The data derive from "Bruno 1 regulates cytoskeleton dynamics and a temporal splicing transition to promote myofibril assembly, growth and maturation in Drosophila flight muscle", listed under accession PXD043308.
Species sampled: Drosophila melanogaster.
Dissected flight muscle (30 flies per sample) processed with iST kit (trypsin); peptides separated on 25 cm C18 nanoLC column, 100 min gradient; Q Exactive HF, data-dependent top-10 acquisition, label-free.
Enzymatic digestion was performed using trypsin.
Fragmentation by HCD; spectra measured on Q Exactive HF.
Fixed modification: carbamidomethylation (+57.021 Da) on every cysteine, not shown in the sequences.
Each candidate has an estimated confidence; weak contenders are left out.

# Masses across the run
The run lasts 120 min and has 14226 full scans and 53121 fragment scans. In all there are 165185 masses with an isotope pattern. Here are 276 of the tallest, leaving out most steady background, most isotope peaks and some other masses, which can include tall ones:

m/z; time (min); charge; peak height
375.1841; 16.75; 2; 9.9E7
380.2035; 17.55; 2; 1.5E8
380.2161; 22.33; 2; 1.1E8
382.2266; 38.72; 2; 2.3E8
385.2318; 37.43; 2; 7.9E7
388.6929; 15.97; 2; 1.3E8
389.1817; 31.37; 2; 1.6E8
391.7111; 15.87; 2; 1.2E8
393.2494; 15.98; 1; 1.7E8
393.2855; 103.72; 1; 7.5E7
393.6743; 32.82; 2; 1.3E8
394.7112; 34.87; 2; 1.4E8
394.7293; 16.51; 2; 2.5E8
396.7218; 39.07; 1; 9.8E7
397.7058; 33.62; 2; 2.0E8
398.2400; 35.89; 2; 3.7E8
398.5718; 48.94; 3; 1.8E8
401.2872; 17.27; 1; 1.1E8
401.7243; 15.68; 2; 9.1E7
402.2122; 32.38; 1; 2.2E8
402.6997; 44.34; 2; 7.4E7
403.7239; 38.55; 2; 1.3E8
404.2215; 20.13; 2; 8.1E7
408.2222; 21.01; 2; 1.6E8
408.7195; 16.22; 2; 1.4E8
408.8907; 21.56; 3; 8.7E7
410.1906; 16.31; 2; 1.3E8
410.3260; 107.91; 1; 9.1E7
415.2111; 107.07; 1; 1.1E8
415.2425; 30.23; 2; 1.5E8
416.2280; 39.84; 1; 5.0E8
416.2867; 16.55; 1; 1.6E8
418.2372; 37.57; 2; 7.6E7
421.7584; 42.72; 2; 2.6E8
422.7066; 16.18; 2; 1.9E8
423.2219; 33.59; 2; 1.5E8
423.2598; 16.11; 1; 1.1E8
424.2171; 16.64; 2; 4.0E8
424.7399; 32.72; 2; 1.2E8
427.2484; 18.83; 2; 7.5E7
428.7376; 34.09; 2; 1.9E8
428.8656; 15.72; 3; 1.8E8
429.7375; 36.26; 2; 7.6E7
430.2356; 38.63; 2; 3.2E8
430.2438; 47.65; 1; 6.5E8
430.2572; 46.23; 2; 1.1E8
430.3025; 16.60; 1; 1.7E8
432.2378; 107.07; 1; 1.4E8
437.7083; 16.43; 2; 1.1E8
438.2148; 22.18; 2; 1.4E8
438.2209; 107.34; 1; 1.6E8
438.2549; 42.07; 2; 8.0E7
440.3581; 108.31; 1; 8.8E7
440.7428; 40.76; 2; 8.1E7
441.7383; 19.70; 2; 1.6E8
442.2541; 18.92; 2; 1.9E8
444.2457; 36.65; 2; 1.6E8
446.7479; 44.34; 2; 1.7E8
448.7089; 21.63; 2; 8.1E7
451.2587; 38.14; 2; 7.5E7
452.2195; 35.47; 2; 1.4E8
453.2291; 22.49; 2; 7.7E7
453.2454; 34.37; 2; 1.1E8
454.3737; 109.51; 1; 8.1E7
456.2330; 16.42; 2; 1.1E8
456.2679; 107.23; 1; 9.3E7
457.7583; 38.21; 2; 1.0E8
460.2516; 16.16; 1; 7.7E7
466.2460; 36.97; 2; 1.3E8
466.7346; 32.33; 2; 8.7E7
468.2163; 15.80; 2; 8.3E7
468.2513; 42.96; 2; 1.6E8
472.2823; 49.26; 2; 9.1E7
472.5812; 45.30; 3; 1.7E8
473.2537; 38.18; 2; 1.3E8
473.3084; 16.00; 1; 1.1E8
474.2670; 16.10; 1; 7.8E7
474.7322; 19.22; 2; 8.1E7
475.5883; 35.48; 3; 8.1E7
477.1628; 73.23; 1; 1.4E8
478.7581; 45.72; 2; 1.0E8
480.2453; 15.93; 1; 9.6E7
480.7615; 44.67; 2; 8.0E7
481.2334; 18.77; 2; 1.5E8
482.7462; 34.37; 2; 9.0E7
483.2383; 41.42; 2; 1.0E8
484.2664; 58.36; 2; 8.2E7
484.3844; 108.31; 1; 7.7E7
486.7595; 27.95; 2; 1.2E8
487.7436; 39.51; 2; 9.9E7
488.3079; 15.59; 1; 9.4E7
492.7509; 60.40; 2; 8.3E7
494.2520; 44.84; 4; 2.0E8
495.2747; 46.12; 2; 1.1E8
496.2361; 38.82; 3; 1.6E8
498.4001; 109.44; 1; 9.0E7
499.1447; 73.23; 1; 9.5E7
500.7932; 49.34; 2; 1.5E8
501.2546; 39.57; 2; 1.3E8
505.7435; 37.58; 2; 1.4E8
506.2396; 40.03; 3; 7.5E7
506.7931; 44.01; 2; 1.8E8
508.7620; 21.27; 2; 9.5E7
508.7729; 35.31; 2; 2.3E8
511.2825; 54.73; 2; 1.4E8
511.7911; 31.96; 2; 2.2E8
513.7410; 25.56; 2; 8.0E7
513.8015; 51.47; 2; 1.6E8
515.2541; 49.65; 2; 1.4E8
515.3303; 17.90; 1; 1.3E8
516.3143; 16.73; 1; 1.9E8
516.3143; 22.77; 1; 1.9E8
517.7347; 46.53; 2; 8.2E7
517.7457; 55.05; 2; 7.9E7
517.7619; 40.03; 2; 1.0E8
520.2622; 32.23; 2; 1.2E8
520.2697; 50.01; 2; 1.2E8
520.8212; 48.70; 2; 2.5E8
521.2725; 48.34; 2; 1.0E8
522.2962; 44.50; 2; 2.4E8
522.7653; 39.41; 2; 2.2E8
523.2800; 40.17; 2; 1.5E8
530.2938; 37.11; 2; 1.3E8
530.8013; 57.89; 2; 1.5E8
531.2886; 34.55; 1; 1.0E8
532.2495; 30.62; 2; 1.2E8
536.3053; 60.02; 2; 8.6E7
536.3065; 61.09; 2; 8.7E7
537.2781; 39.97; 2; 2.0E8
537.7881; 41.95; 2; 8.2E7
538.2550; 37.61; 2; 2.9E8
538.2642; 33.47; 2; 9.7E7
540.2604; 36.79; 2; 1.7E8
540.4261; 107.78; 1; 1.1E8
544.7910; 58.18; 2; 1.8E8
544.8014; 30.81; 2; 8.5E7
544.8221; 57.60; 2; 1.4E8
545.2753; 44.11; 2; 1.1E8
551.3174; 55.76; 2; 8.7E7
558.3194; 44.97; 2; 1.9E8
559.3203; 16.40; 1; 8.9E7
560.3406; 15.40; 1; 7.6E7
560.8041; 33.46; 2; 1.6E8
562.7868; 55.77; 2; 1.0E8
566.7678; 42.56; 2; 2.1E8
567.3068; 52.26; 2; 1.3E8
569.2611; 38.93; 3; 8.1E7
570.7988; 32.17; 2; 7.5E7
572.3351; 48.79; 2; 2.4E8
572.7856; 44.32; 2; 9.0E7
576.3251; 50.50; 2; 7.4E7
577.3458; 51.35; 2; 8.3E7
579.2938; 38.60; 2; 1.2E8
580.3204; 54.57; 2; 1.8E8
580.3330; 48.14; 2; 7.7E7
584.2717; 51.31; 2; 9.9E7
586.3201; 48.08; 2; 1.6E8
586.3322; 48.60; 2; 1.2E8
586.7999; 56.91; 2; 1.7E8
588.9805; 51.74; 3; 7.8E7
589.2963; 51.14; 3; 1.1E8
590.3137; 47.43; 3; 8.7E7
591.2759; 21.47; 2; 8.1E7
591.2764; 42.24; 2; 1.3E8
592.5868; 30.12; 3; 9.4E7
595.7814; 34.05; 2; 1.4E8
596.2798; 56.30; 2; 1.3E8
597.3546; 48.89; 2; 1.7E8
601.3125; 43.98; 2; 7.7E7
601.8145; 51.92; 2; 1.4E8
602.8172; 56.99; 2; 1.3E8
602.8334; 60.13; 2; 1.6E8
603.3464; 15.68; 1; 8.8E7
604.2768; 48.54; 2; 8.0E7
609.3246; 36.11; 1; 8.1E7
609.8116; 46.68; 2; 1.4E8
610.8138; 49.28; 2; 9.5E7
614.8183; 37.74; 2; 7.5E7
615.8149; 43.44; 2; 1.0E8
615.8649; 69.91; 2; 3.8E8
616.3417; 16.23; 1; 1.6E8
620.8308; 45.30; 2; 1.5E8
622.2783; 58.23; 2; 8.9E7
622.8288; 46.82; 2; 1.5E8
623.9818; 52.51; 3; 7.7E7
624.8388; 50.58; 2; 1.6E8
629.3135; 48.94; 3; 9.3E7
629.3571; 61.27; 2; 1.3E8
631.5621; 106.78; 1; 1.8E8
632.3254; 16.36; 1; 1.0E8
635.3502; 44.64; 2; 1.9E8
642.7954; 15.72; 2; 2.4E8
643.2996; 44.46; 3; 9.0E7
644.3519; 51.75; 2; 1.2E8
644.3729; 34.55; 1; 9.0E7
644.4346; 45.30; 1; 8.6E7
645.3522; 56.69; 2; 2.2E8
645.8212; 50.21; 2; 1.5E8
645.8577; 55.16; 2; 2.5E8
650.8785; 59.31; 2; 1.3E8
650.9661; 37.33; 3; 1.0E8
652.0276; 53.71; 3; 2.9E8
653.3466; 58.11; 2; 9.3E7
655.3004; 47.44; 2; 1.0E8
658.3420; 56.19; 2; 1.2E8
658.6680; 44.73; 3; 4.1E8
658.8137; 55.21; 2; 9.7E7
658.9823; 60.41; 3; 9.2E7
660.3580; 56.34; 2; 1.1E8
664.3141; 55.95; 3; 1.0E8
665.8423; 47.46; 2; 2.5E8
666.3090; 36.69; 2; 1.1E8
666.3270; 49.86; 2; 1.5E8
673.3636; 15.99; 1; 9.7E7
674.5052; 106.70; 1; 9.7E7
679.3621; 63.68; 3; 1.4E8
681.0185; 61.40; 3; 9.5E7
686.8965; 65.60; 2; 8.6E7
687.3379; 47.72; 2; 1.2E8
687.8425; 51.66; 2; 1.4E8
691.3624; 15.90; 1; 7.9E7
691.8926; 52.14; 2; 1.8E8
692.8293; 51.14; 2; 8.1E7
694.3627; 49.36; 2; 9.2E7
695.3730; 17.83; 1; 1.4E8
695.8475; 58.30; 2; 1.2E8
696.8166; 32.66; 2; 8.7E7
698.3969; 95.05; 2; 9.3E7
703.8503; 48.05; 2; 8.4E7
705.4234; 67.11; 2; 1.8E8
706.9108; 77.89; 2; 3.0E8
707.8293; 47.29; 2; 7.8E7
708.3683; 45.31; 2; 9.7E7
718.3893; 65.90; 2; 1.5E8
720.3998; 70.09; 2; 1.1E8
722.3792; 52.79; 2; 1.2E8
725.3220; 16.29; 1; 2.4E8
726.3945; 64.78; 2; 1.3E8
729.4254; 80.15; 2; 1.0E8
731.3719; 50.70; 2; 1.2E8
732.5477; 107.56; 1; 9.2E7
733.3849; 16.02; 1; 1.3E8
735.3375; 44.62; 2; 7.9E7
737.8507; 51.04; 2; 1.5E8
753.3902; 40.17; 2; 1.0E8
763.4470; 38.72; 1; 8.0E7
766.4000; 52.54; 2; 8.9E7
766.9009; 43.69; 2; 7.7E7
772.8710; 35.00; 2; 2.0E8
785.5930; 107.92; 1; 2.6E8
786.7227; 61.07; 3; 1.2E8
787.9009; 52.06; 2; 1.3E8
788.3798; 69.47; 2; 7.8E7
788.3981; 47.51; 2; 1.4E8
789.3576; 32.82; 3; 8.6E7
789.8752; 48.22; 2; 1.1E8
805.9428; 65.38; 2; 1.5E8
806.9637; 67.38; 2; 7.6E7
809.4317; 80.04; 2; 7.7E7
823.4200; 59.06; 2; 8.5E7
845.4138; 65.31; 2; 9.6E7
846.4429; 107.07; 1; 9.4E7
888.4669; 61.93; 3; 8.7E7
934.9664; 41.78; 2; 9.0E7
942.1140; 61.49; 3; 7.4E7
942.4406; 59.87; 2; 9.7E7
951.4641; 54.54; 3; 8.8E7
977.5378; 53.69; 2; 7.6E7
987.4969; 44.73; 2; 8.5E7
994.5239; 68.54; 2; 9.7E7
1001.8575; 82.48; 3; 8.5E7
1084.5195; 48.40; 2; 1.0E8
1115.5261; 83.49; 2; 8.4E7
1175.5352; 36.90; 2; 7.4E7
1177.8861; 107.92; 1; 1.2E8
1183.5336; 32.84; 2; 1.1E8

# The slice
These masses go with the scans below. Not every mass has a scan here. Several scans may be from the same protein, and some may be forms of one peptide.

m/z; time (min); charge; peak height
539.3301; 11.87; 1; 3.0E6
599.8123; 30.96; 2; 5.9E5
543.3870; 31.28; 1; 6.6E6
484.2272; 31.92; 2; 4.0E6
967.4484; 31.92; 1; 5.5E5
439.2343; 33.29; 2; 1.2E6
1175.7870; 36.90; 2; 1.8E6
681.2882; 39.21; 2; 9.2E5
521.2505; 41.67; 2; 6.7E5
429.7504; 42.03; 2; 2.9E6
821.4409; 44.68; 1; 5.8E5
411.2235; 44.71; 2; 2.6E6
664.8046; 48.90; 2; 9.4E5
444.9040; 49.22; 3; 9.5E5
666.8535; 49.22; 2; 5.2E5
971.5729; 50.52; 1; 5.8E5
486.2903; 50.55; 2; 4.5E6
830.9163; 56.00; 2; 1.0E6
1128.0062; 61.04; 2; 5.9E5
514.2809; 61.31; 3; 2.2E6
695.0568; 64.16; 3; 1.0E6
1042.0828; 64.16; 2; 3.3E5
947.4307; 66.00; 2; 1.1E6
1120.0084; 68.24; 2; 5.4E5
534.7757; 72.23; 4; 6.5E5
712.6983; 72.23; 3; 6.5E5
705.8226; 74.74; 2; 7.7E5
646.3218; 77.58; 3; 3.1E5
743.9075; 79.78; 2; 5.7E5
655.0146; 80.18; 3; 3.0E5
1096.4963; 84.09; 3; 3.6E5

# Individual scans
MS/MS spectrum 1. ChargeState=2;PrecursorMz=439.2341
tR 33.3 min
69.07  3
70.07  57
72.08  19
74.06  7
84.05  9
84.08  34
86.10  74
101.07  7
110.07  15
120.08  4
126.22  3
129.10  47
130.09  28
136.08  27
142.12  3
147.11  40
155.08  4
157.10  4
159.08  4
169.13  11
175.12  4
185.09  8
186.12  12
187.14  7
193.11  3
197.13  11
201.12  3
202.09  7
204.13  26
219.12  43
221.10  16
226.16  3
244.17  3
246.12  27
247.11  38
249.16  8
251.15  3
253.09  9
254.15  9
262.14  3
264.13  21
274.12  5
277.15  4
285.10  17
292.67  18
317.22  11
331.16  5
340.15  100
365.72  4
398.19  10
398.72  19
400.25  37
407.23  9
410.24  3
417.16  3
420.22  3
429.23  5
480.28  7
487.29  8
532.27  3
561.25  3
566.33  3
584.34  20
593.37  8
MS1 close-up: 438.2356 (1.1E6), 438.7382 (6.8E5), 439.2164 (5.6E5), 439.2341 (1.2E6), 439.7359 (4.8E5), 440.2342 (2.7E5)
Assignment: M[Oxidation]HLYLGK
Certainty: almost certain, 99%
Source protein: Acetyl-CoA carboxylase, isoform A (Acc, A1Z784)
Fragment annotation:
86.10  imm(L/I)
129.10  y1-H2O+
147.11  y1+
84.08  imm(K-NH3)
130.09  y1-NH3+
136.08  imm(Y)
204.13  y2+
285.10  b2+
221.10  b2-CH4SO+
110.07  imm(H)
186.12  y2-H2O+
317.22  y3+
398.19  b3+
407.23  parent-CH4SO++
593.37  y5+
480.28  y4+
365.72  y6++
561.25  b4+

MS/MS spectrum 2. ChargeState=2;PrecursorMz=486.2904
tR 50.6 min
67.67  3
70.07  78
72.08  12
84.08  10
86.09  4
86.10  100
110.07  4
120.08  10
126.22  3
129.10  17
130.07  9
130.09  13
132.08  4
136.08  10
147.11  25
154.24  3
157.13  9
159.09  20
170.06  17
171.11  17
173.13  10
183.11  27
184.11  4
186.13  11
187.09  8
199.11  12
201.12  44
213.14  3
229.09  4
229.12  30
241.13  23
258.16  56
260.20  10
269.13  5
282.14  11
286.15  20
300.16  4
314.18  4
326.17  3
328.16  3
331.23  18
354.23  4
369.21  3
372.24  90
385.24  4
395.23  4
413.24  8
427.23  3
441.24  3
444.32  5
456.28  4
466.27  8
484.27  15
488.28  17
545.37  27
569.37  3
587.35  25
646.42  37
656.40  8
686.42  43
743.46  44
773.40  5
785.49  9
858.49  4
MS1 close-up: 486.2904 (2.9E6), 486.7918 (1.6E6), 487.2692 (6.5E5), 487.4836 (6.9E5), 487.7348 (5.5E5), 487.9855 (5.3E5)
Assignment: LDPTTIALK
Certainty: almost certain, 99%
Source protein: Acetyl-CoA carboxylase, isoform A (Acc, A1Z784)
Fragment annotation:
86.10  imm(L/I)
372.24  y7++
70.07  imm(P)
201.12  a2+
743.46  y7+
646.42  y6+
229.12  b2+
545.37  y5+
147.11  y1+
331.23  y3+
129.10  y1-H2O+
171.11  internal PT-CO
484.27  internal PTTIA
130.09  y1-NH3+
199.11  internal PT
282.14  internal PTT-H2O
260.20  y2+
84.08  imm(K-NH3)
413.24  internal PTTI
444.32  y4+
300.16  internal PTT
858.49  y8+
326.17  b3+

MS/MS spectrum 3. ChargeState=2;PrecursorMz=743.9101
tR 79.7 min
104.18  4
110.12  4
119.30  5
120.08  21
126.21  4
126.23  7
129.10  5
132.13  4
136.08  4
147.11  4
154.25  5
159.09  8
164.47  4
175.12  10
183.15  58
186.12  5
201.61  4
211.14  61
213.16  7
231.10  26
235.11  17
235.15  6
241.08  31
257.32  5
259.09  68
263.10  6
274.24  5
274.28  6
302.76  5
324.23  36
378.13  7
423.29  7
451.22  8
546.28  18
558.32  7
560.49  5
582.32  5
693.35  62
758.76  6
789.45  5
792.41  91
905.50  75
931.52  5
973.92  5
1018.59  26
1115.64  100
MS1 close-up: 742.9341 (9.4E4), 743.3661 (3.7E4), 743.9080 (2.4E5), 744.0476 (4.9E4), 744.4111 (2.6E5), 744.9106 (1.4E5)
Assignment: EELPLIVFANWR
Certainty: almost certain, 99%
Source protein: Acetyl-CoA carboxylase, isoform A (Acc, A1Z784)
Fragment annotation:
1115.64  y9+
792.41  y6+
905.50  y7+
259.09  b2+
693.35  y5+
211.14  internal LP
183.15  internal LP-CO
324.23  internal LPL
241.08  b2-H2O+
231.10  a2+
1018.59  y8+
120.08  imm(F)
546.28  y4+
175.12  y1+
451.22  b4-H2O+
159.09  imm(W)
558.32  y9++
213.16  internal IV
582.32  b5+

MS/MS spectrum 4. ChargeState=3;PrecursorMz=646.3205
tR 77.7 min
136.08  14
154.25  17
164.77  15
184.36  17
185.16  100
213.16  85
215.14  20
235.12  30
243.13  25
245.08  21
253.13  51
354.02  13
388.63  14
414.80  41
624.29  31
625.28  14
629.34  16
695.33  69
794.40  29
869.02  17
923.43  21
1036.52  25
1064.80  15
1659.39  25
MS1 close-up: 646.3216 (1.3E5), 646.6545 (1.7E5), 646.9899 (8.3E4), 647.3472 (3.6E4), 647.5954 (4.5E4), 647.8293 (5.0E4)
Assignment: VLLEAMDELEVAFSHPH
Certainty: highly likely, 90%
Source protein: Acetyl-CoA carboxylase, isoform A (Acc, A1Z784)
Fragment annotation:
185.16  a2+
213.16  b2+
695.33  y6+
253.13  y2+
624.29  y5+
235.12  y2-H2O+
794.40  y7+
243.13  internal LE
1036.52  y9+
923.43  y8+
245.08  internal DE
215.14  internal LE-CO

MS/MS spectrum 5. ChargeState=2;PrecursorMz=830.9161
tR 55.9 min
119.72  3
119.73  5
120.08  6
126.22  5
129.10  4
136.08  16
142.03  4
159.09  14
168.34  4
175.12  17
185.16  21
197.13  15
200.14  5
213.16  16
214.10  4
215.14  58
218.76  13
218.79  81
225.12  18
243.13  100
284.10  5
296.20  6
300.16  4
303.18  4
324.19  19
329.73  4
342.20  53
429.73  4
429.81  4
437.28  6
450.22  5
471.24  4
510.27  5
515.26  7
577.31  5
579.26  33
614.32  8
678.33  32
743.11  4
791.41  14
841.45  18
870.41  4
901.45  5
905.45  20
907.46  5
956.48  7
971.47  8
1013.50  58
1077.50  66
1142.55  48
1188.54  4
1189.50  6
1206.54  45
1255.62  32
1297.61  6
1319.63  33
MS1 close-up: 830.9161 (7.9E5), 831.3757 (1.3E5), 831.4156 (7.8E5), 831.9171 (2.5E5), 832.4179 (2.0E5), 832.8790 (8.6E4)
Assignment: ELVLEGDNLVEM[Oxidation]QR
Certainty: almost certain, 99%
Source protein: Acetyl-CoA carboxylase, isoform A (Acc, A1Z784)
Fragment annotation:
243.13  b2+
1077.50  y9+
1013.50  y9-CH4SO+
215.14  a2+
342.20  b3+
1142.55  y10-CH4SO+
1206.54  y10+
1319.63  y11+
579.26  y4+
1255.62  y11-CH4SO+
678.33  y5+
185.16  internal LV-CO
905.45  y7+
324.19  b3-H2O+
841.45  y7-CH4SO+
225.12  b2-H2O+
175.12  y1+
213.16  internal LV
791.41  y6+
614.32  y5-CH4SO+
956.48  y8-CH4SO+
515.26  y4-CH4SO+
437.28  b4-H2O+
1189.50  y10-NH3+
450.22  y3+
1188.54  y10-H2O+
300.16  internal LEG
303.18  y2+

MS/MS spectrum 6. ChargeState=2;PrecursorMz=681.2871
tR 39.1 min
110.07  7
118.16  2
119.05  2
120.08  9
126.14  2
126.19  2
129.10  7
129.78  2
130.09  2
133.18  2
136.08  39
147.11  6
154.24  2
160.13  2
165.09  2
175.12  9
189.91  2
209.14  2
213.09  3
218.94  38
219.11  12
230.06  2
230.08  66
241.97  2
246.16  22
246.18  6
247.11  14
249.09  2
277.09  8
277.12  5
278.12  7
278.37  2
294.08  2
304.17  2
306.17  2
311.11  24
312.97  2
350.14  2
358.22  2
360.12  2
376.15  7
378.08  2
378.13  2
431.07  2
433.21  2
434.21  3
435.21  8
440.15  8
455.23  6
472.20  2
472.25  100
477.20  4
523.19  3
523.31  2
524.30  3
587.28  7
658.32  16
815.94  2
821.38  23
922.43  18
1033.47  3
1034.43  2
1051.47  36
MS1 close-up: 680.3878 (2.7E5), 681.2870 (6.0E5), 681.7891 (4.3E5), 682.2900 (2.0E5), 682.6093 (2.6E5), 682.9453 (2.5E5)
Assignment: YM[Oxidation]ETYADPEAR
Certainty: almost certain, 99%
Source protein: Acetyl-CoA carboxylase, isoform A (Acc, A1Z784)
Fragment annotation:
472.25  y4+
136.08  imm(Y)
1051.47  y9+
311.11  b2+
821.38  y7+
246.16  y2+
922.43  y8+
658.32  y6+
247.11  b2-CH4SO+
175.12  y1+
440.15  b3+
277.09  internal M[Oxidation]E
587.28  y5+
376.15  b3-CH4SO+
455.23  y4-NH3+
477.20  b4-CH4SO+
1033.47  y9-H2O+
523.19  b4-H2O+
213.09  internal DP
378.13  internal M[Oxidation]ET
1034.43  y9-NH3+
360.12  internal M[Oxidation]ET-H2O
249.09  internal M[Oxidation]E-CO

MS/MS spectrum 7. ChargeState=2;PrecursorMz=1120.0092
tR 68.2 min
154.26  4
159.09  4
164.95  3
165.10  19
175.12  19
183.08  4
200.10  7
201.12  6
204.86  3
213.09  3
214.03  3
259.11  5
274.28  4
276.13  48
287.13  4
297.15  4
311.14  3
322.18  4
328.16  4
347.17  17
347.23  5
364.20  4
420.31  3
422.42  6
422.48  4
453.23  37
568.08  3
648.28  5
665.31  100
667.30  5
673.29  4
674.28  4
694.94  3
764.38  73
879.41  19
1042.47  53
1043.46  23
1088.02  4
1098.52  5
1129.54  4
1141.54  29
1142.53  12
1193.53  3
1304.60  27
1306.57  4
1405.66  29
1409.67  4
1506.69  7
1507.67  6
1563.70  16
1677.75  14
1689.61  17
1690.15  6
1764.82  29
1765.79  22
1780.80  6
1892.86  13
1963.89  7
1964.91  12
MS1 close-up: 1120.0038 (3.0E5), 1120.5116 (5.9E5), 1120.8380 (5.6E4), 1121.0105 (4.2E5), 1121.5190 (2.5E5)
Assignment: FQAQSNGTTYVYDVPDMFR
Certainty: almost certain, 99%
Source protein: Acetyl-CoA carboxylase, isoform A (Acc, A1Z784)
Fragment annotation:
665.31  y5+
764.38  y6+
1042.47  y8+
276.13  b2+
453.23  y3+
1764.82  y15+
1405.66  y11+
1141.54  y9+
1304.60  y10+
879.41  y7+
175.12  y1+
347.17  b3+
1563.70  y13+
1677.75  y14+
1892.86  y16+
1506.69  y12+
200.10  internal QA
1963.89  y17+
648.28  y5-NH3+
259.11  b2-NH3+
287.13  internal AQS
322.18  y2+
328.16  internal QAQ
213.09  internal PD

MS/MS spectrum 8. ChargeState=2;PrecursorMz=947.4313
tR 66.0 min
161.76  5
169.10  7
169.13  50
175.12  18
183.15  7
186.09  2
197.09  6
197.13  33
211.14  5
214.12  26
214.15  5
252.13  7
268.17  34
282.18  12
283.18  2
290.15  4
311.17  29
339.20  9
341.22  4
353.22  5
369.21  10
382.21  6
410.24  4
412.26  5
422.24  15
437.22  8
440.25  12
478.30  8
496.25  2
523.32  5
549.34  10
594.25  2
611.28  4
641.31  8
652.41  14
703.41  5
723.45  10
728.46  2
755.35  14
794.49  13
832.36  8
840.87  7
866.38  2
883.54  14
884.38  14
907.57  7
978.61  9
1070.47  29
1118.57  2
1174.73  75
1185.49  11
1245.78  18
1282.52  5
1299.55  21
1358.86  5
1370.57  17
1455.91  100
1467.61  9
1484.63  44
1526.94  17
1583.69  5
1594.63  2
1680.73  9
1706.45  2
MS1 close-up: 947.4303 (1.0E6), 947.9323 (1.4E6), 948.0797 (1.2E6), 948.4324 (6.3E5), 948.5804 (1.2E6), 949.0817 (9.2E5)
Assignment: VNPVNANDWENGFFDR
Certainty: almost certain, 99%
Source protein: Acetyl-CoA carboxylase, isoform A (Acc, A1Z784)
Fragment annotation:
1484.63  y12+
1070.47  y8+
311.17  b3+
214.12  b2+
1299.55  y10+
175.12  y1+
1370.57  y11+
755.35  y6+
884.38  y7+
1185.49  y9+
1680.73  y14+
1467.61  y12-NH3+
641.31  y5+
832.36  y14-NH3++
437.22  y3+
840.87  y14++
197.09  b2-NH3+
382.21  internal PVNA
1282.52  y10-NH3+
1583.69  y13+
410.24  b4+
611.28  internal PVNAND
290.15  y2+
283.18  a3+
496.25  internal PVNAN
866.38  y7-H2O+

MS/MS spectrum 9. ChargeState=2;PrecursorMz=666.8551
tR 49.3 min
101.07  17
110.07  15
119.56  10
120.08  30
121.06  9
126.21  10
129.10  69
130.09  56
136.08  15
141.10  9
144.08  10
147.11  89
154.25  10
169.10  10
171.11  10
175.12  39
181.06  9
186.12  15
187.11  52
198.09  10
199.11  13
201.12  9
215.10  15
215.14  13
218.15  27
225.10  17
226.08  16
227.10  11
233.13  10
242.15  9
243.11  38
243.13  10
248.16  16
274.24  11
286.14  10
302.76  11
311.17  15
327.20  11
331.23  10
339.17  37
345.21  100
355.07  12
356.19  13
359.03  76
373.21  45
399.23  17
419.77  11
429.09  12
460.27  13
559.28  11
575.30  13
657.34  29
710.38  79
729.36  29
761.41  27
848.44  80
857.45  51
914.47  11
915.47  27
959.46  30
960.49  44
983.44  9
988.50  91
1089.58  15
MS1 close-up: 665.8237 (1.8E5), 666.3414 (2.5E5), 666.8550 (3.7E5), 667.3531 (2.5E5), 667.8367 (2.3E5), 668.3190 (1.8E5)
Assignment: IERPVDFMPTK
Certainty: almost certain, 99%
Source protein: Acetyl-CoA carboxylase, isoform A (Acc, A1Z784)
Fragment annotation:
345.21  y3+
988.50  b8+
147.11  y1+
710.38  b6+
129.10  y1-H2O+
130.09  y1-NH3+
857.45  b7+
960.49  a8+
120.08  imm(F)
399.23  b3+
248.16  y2+
215.14  a2+
327.20  y3-H2O+
243.13  b2+

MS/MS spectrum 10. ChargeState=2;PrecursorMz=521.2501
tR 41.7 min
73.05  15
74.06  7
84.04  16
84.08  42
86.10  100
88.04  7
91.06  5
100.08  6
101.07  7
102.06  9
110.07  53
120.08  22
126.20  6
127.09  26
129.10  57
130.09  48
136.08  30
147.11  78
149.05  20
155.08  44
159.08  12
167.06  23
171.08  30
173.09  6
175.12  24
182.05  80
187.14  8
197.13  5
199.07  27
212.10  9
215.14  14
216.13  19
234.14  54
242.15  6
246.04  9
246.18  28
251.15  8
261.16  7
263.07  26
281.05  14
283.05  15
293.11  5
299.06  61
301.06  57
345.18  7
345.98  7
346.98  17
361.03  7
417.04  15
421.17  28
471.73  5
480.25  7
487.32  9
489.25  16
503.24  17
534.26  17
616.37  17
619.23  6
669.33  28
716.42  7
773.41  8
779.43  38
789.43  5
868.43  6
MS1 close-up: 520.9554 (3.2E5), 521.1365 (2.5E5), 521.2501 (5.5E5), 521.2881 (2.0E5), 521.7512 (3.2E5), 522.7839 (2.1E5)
Assignment: DM[Oxidation]YEQIVK
Certainty: almost certain, 99%
Source protein: Acetyl-CoA carboxylase, isoform A (Acc, A1Z784)
Fragment annotation:
86.10  imm(L/I)
147.11  y1+
129.10  y1-H2O+
130.09  y1-NH3+
84.08  imm(K-NH3)
779.43  y6+
136.08  imm(Y)
246.18  y2+
199.07  b2-CH4SO+
263.07  b2+
534.26  internal YEQI
616.37  y5+
489.25  parent-CH4SO++
84.04  imm(E-H2O)
102.06  imm(E)
487.32  y4+
101.07  imm(Q)
88.04  a1+

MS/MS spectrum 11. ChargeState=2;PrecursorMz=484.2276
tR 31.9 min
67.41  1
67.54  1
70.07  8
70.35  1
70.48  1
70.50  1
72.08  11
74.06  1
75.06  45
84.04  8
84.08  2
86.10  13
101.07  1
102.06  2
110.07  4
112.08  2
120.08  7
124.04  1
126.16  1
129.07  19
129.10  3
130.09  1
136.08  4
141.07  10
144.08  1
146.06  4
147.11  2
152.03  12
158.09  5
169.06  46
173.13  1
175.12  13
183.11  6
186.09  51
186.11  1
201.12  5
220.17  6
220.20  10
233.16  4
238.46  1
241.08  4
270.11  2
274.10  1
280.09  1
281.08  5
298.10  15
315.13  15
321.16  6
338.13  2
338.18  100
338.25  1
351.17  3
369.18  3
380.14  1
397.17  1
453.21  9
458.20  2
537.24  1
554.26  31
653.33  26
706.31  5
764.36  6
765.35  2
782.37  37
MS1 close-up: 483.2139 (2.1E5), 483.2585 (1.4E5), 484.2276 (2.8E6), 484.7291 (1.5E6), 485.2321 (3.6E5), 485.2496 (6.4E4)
Assignment: GQEVTDYR
Certainty: almost certain, 99%
Source protein: Acetyl-CoA carboxylase, isoform A (Acc, A1Z784)
Fragment annotation:
338.18  y2+
186.09  b2+
169.06  b2-NH3+
782.37  y6+
554.26  y4+
653.33  y5+
315.13  b3+
298.10  b3-NH3+
175.12  y1+
72.08  imm(V)
453.21  y3+
84.04  imm(E-H2O)
764.36  y6-H2O+
321.16  y2-NH3+
183.11  internal VT-H2O
158.09  a2+
201.12  internal VT
136.08  imm(Y)
102.06  imm(E)
101.07  imm(Q)
380.14  internal TDY
74.06  imm(T)
173.13  internal VT-CO
537.24  y4-NH3+

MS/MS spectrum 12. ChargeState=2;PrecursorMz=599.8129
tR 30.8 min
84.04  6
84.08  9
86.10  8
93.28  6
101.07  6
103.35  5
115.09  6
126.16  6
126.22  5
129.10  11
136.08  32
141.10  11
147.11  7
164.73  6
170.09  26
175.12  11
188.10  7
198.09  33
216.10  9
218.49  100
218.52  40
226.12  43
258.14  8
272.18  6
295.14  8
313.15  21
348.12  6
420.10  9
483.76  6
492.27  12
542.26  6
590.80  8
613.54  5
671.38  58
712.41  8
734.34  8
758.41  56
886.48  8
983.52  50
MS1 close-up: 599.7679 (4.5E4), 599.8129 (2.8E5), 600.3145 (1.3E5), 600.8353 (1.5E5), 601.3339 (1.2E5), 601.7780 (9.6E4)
Assignment: QSPQSPTQAVR
Certainty: almost certain, 99%
Source protein: Acetyl-CoA carboxylase, isoform A (Acc, A1Z784)
Fragment annotation:
671.38  y6+
758.41  y7+
983.52  y9+
226.12  internal PQ
198.09  b2-H2O+
313.15  b3+
492.27  y9++
175.12  y1+
216.10  b2+
886.48  y8+
295.14  b3-H2O+
590.80  parent-H2O++
188.10  a2+
84.04  imm(Q-NH3)
101.07  a1+

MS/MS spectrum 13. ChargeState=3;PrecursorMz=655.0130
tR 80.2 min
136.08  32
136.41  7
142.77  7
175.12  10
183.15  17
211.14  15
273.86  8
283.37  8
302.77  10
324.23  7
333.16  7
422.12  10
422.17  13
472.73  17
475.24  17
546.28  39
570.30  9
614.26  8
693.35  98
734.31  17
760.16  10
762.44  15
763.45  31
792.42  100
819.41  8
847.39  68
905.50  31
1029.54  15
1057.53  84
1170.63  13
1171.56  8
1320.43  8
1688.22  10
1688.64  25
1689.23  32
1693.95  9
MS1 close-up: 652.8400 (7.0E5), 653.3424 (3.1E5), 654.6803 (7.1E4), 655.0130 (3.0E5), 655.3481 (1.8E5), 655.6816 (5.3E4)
Assignment: DFGREELPLIVFANWR with an M+1 precursor
Certainty: almost certain, 99%
Source protein: Acetyl-CoA carboxylase, isoform A (Acc, A1Z784)
Fragment annotation:
792.42  y6+
693.35  y5+
1057.53  b9+
847.39  b7+
546.28  y4+
905.50  y7+
734.31  b6+
472.73  b8++
475.24  y3+
183.15  internal LP-CO
1029.54  a9+
211.14  internal LP
1170.63  b10+
175.12  y1+
333.16  internal FAN
324.23  internal LPL

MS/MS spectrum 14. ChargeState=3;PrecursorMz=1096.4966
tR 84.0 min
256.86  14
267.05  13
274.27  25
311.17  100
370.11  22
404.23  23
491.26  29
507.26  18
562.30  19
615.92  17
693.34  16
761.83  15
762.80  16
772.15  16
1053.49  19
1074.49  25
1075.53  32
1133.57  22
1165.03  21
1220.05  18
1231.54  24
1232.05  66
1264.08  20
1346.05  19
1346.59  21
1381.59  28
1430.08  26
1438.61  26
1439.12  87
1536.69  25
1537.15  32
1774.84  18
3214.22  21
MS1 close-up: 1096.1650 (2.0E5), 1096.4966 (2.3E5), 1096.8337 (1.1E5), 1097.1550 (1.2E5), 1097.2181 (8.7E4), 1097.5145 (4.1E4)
Assignment: VNPVNANDWENGFFDRDSWSEIMASWAK with an M+2 precursor
Certainty: more likely than not, 65%
Alternatives: VNPVNANDWEN[Deamidated]GFFDRDSWSEIMASWAK with an M+1 precursor (less likely, 20%)
A deamidated peptide is hard to tell from a heavier isotope of the unmodified one.
Source protein: Acetyl-CoA carboxylase, isoform A (Acc, A1Z784)
Fragment annotation, assuming the first:
311.17  b3+
1439.12  y24++ isotope
1232.05  y20++ isotope
491.26  y4+
1381.59  y23++
1438.61  y24++
1536.69  y26++
1231.54  y20++
404.23  y3+
562.30  y5+
507.26  b5-NH3+
693.34  y6+

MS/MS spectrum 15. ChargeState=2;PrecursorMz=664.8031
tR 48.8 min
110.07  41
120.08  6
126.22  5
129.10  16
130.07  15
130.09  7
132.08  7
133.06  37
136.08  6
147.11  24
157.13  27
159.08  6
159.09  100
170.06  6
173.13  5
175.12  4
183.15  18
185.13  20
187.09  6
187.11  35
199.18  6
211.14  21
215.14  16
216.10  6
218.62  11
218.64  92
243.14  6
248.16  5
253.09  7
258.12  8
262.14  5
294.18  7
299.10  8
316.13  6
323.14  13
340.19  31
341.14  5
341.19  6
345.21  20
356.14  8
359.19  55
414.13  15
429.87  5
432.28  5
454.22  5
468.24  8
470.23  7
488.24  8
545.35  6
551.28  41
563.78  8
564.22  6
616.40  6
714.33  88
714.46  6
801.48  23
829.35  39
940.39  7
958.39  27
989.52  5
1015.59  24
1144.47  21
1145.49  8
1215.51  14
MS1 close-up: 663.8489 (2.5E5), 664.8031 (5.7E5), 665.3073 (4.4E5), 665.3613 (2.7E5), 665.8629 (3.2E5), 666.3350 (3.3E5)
Assignment: IAWEDPEEPDK
Certainty: almost certain, 99%
Source protein: Acetyl-CoA carboxylase, isoform A (Acc, A1Z784)
Fragment annotation:
159.09  imm(W)
714.33  y6+
359.19  y3+
829.35  y7+
958.39  y8+
157.13  a2+
147.11  y1+
1144.47  y9+
185.13  b2+
129.10  y1-H2O+
1215.51  y10+
258.12  internal AW
356.14  internal PEE
488.24  y4+
470.23  y4-H2O+
940.39  y8-H2O+
130.09  y1-NH3+
564.22  y9-NH3++
316.13  internal WE
341.19  y3-H2O+
262.14  y2+

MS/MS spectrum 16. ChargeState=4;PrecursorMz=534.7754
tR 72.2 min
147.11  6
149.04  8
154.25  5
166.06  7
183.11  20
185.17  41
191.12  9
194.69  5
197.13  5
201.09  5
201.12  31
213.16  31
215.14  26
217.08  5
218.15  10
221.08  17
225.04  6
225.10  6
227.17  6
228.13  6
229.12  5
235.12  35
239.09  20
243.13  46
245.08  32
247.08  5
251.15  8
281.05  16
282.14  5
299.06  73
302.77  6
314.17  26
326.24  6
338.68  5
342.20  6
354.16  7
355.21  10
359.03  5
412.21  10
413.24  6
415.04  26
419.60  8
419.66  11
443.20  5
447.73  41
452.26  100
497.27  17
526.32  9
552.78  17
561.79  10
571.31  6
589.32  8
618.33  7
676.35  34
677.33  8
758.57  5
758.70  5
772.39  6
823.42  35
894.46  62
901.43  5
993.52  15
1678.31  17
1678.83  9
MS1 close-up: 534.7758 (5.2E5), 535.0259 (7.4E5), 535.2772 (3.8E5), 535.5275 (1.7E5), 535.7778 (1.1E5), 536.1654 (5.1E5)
Against scan 4, the neutral mass is about 199.13 Da heavier. Shared peaks include scan 4's b2+. Moved by the same mass: that scan's y2+ to 452.26 (y4+ here), y5+ to 823.42 (y7+ here), y6+ to 894.46 (y8+ here), y7+ to 993.52 (y9+ here).
Assignment: VLLEAMDELEVAFSHPHAK
Certainty: almost certain, 99%
Source protein: Acetyl-CoA carboxylase, isoform A (Acc, A1Z784)
Fragment annotation:
452.26  y4+
894.46  y8+
243.13  internal LE
185.17  a2+
447.73  y8++
235.12  internal HP
823.42  y7+
676.35  y6+
245.08  internal DE
213.16  b2+
201.12  y2-NH3+
215.14  internal LE-CO
314.17  internal LEA
497.27  y9++
552.78  y10-H2O++
993.52  y9+
218.15  y2+
561.79  y10++
355.21  y3+
412.21  y7++
526.32  b5+
589.32  y5+
618.33  y11++
772.39  b7+
326.24  b3+
147.11  y1+
227.17  internal LL
225.10  internal SH
338.68  y6++
901.43  b8+
201.09  internal EA
229.12  internal EV
443.20  internal AFSH
217.08  internal DE-CO

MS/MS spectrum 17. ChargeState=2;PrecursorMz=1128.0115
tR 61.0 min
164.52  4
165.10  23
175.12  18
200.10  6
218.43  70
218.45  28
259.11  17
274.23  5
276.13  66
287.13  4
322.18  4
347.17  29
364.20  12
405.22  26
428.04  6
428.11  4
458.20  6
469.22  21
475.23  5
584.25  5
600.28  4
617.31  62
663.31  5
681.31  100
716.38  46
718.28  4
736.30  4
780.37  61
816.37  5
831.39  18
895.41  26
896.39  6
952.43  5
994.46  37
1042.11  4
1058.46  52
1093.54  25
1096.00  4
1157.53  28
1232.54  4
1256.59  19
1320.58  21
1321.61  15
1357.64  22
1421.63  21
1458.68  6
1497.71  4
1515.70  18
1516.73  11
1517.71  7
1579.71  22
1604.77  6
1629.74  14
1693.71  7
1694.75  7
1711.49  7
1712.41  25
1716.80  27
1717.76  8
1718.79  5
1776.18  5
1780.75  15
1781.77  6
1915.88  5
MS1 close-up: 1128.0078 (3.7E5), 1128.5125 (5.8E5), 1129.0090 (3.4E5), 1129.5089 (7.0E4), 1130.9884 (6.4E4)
Relative to scan 7, the neutral mass is about 16.00 Da heavier. Recurring here: that scan's b2+, b3+, y1+ and y2+. Shifted by that mass: scan 7's y3+ to 469.22, y5+ to 681.31, y6+ to 780.37, y7+ to 895.41, y8+ to 1058.46.
Assignment: FQAQSNGTTYVYDVPDM[Oxidation]FR
Certainty: almost certain, 99%
Source protein: Acetyl-CoA carboxylase, isoform A (Acc, A1Z784)
Fragment annotation:
681.31  y5+
276.13  b2+
617.31  y5-CH4SO+
780.37  y6+
1058.46  y8+
994.46  y8-CH4SO+
347.17  b3+
1157.53  y9+
1716.80  y15-CH4SO+
895.41  y7+
405.22  y3-CH4SO+
1579.71  y13+
1357.64  y11-CH4SO+
469.22  y3+
1421.63  y11+
1320.58  y10+
1256.59  y10-CH4SO+
175.12  y1+
831.39  y7-CH4SO+
259.11  b2-NH3+
458.20  b4-NH3+
1458.68  y12-CH4SO+
200.10  internal QA
584.25  y4+
1915.88  y17-CH4SO+
816.37  b8-H2O+
475.23  b4+
287.13  internal AQS
322.18  y2+
1096.00  parent-CH4SO++

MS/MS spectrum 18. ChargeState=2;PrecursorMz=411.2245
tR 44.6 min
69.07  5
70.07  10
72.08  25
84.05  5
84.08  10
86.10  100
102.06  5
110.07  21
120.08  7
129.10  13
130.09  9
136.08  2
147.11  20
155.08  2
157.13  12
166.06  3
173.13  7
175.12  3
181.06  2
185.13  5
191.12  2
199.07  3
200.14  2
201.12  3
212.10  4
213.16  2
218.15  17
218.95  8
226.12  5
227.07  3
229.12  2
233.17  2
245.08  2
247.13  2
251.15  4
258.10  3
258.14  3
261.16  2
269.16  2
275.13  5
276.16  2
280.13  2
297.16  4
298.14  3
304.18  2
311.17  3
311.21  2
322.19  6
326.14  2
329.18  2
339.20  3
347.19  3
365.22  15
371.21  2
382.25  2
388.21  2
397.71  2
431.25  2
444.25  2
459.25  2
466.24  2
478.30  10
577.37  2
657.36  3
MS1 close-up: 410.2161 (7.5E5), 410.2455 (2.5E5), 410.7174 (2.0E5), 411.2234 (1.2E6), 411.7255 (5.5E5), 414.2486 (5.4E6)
Assignment: EDVLFAK
Certainty: almost certain, 99%
Source protein: Acetyl-CoA carboxylase, isoform A (Acc, A1Z784)
Fragment annotation:
86.10  imm(L/I)
72.08  imm(V)
147.11  y1+
218.15  y2+
365.22  y3+
129.10  y1-H2O+
84.08  imm(K-NH3)
478.30  y4+
130.09  y1-NH3+
120.08  imm(F)
102.06  a1+
84.05  imm(E-H2O)
227.07  b2-H2O+
201.12  y2-NH3+
261.16  internal LF
233.17  internal LF-CO
200.14  y2-H2O+
245.08  b2+
577.37  y5+
326.14  b3-H2O+
213.16  internal VL

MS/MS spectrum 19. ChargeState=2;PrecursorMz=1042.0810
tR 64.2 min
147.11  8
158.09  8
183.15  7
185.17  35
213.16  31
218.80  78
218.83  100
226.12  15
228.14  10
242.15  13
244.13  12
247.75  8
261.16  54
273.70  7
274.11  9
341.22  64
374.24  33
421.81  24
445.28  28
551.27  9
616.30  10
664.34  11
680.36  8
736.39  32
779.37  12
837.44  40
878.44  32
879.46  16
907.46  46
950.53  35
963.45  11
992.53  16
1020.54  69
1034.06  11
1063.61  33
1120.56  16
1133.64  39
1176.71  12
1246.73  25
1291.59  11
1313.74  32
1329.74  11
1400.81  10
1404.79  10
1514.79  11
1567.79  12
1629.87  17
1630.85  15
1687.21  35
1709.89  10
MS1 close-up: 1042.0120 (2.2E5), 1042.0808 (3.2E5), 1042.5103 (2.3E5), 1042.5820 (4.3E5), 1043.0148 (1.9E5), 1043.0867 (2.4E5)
Assignment: VIQIDNSHIILTGYAALNK
Certainty: almost certain, 99%
Source protein: Acetyl-CoA carboxylase, isoform A (Acc, A1Z784)
Fragment annotation:
1020.54  b9+
341.22  b3+
261.16  y2+
907.46  b8+
837.44  y8+
1133.64  b10+
950.53  y9+
185.17  a2+
374.24  y3+
1063.61  y10+
736.39  y7+
1313.74  y12+
213.16  b2+
445.28  y4+
1246.73  b11+
1629.87  y15+
992.53  y18++
242.15  internal IQ
244.13  y2-NH3+
1176.71  y11+
1329.74  b12-H2O+
228.14  internal LN
1400.81  y13+
1404.79  b13+
147.11  y1+

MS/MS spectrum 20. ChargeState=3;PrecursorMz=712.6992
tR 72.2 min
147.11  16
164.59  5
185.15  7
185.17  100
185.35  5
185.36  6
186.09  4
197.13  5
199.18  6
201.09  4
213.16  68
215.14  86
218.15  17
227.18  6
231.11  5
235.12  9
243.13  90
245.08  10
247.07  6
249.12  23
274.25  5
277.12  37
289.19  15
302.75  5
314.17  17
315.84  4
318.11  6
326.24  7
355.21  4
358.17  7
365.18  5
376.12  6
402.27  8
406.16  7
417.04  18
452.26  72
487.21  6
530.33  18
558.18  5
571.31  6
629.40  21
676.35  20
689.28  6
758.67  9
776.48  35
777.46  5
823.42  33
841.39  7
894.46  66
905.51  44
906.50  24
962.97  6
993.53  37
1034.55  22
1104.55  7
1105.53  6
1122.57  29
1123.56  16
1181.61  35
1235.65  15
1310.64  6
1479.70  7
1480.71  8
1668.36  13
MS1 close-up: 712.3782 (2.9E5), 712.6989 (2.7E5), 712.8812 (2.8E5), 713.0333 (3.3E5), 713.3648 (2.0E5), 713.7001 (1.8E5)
Same neutral mass as scan 16, in a different charge state and at about the same time. Recurring here: scan 16's y1+, y2+, y3+, y4+, y6+, y7+, y8+ and y9+.
Assignment: VLLEAMDELEVAFSHPHAK
Certainty: almost certain, 99%
Source protein: Acetyl-CoA carboxylase, isoform A (Acc, A1Z784)
Fragment annotation:
185.17  a2+
452.26  y4+
213.16  b2+
894.46  y8+
993.53  y9+
823.42  y7+
1122.57  y10+
676.35  y6+
314.17  internal LEA
218.15  y2+
147.11  y1+
1235.65  y11+
245.08  internal DE
235.12  internal HP
1480.71  y13+ isotope
326.24  b3+
841.39  y15++
1479.70  y13+
1104.55  y10-H2O+
376.12  internal MDE
227.18  internal LL
199.18  internal LL-CO
1105.53  y10-NH3+
247.07  internal MD
318.11  internal AMD
201.09  internal EA
355.21  y3+
Likely co-fragmented peptide: LEFEEFVQLAAK/2 at m/z 712.38, with b2+ 243.13, y3+ 289.19, y4+ 402.27, y5+ 530.33, y6+ 629.40, y8+ 905.51, y9+ 1034.55, y10+ 1181.61

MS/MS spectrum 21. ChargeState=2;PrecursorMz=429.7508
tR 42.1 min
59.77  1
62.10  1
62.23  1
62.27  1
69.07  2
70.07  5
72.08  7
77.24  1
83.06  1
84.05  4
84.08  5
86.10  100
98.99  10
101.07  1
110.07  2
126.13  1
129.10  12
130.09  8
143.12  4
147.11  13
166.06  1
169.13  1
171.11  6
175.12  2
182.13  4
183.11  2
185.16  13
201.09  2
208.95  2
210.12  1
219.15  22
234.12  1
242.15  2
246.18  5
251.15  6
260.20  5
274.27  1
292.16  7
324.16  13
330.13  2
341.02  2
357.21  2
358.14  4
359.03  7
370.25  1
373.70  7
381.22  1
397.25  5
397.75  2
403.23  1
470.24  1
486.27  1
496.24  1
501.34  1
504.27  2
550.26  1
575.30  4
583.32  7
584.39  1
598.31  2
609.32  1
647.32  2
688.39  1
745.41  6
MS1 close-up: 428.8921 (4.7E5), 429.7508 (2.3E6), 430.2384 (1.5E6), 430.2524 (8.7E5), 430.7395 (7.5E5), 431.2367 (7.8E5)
Assignment: IGLAEEVK
Certainty: almost certain, 99%
Source protein: Acetyl-CoA carboxylase, isoform A (Acc, A1Z784)
Fragment annotation:
86.10  imm(L/I)
147.11  y1+
129.10  y1-H2O+
130.09  y1-NH3+
72.08  imm(V)
171.11  b2+
745.41  y7+
84.08  imm(K-NH3)
246.18  y2+
84.05  imm(E-H2O)
143.12  a2+
575.30  y5+
242.15  internal GLA
201.09  internal AE
330.13  internal AEE
357.21  y3-H2O+
504.27  y4+
688.39  y6+

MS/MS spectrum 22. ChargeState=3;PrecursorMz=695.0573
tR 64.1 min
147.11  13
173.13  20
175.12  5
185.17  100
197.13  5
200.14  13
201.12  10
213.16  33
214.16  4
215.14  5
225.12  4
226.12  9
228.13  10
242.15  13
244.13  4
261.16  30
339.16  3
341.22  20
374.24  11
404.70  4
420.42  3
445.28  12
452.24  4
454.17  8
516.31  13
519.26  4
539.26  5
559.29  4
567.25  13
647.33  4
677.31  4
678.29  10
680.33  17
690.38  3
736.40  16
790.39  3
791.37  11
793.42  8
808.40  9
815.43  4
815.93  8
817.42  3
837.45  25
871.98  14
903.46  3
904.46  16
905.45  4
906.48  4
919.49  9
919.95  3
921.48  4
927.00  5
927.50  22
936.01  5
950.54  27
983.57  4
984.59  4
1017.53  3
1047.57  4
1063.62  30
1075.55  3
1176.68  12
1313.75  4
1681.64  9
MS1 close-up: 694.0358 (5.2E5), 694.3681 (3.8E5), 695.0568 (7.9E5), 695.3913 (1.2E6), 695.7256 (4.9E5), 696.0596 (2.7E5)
The same neutral mass as scan 19, in a different charge state and at about the same time. The peaks in common include scan 19's y3+, y4+, y7+, y8+, y9+, y10+, y11+ and y12+.
Assignment: VIQIDNSHIILTGYAALNK
Certainty: almost certain, 99%
Source protein: Acetyl-CoA carboxylase, isoform A (Acc, A1Z784)
Fragment annotation:
185.17  a2+
213.16  b2+
261.16  y2+
1063.62  y10+
950.54  y9+
837.45  y8+
927.50  y17-NH3++
341.22  b3+
736.40  y7+
871.98  y16++
147.11  y1+
516.31  y5+
200.14  internal LN-CO
242.15  internal IQ
445.28  y4+
1176.68  y11+
374.24  y3+
228.13  internal LN
454.17  internal DNSH
197.13  internal LT-H2O
927.00  y17-H2O++
215.14  internal LT
936.01  y17++
244.13  y2-NH3+
1313.75  y12+
214.16  internal IQ-CO
815.43  y15++

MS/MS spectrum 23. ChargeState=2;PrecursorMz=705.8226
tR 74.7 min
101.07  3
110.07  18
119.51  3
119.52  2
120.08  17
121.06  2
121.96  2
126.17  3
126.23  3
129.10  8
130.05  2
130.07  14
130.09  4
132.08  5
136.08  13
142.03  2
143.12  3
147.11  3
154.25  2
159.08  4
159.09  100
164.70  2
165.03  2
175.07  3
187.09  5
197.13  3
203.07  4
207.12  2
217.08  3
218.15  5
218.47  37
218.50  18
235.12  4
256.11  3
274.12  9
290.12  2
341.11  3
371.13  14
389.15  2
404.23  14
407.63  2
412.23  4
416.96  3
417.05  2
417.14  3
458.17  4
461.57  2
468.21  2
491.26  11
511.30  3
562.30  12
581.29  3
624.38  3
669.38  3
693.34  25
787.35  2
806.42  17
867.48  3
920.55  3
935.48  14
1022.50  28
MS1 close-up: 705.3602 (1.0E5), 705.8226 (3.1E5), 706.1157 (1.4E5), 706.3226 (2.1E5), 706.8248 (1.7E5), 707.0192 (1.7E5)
Assignment: DSWSEIMASWAK
Certainty: almost certain, 99%
Source protein: Acetyl-CoA carboxylase, isoform A (Acc, A1Z784)
Fragment annotation:
159.09  imm(W)
1022.50  y9+
693.34  y6+
806.42  y7+
935.48  y8+
371.13  b3-H2O+
404.23  y3+
562.30  y5+
491.26  y4+
274.12  internal SW
129.10  y1-H2O+
218.15  y2+
458.17  b4-H2O+
203.07  b2+
130.09  y1-NH3+
159.08  internal AS
175.07  a2+
256.11  internal SW-H2O
217.08  internal SE
147.11  y1+
290.12  internal MAS
389.15  b3+

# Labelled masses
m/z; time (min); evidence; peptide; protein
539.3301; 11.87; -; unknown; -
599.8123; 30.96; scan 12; QSPQSPTQAVR; Acc
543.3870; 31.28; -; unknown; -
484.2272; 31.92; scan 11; GQEVTDYR; Acc
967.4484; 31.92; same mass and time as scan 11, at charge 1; GQEVTDYR; Acc
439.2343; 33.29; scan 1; M[Oxidation]HLYLGK; Acc
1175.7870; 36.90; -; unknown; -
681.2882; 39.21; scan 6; YM[Oxidation]ETYADPEAR; Acc
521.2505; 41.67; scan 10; DM[Oxidation]YEQIVK; Acc
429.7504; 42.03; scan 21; IGLAEEVK; Acc
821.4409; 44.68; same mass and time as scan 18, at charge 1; EDVLFAK; Acc
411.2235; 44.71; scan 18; EDVLFAK; Acc
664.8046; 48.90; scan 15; IAWEDPEEPDK; Acc
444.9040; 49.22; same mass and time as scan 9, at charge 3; IERPVDFMPTK; Acc
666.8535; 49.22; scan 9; IERPVDFMPTK; Acc
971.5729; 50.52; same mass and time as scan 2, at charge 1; LDPTTIALK; Acc
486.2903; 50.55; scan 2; LDPTTIALK; Acc
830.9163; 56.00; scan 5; ELVLEGDNLVEM[Oxidation]QR; Acc
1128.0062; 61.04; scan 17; FQAQSNGTTYVYDVPDM[Oxidation]FR; Acc
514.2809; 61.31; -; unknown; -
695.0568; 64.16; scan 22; VIQIDNSHIILTGYAALNK; Acc
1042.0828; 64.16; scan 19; VIQIDNSHIILTGYAALNK; Acc
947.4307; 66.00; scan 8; VNPVNANDWENGFFDR; Acc
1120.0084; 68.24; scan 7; FQAQSNGTTYVYDVPDMFR; Acc
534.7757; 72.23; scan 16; VLLEAMDELEVAFSHPHAK; Acc
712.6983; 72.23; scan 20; VLLEAMDELEVAFSHPHAK; Acc
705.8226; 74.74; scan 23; DSWSEIMASWAK; Acc
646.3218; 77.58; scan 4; VLLEAMDELEVAFSHPH; Acc
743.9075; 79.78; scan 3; EELPLIVFANWR; Acc
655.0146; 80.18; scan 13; DFGREELPLIVFANWR with an M+1 precursor; Acc
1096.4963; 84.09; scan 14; VNPVNANDWENGFFDRDSWSEIMASWAK with an M+2 precursor (uncertain); Acc

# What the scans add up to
- Scans 1, 2, 3, 4, 5, 6, 7, 8, 9, 10, 11, 12, 13, 14, 15, 16, 17, 18, 19, 20, 21, 22 and 23: 20 peptides of Acetyl-CoA carboxylase, isoform A (Acc, A1Z784). These scans cover residues 1531-1537, 1543-1550, 1579-1597, 1650-1660, 1719-1737, 1768-1781, 1826-1832, 1855-1862, 1867-1877, 1969-1987, 2050-2060, 2073-2100, 2163-2178, 2186-2193, 2235-2245 and 2271-2279 of its 2482 residues.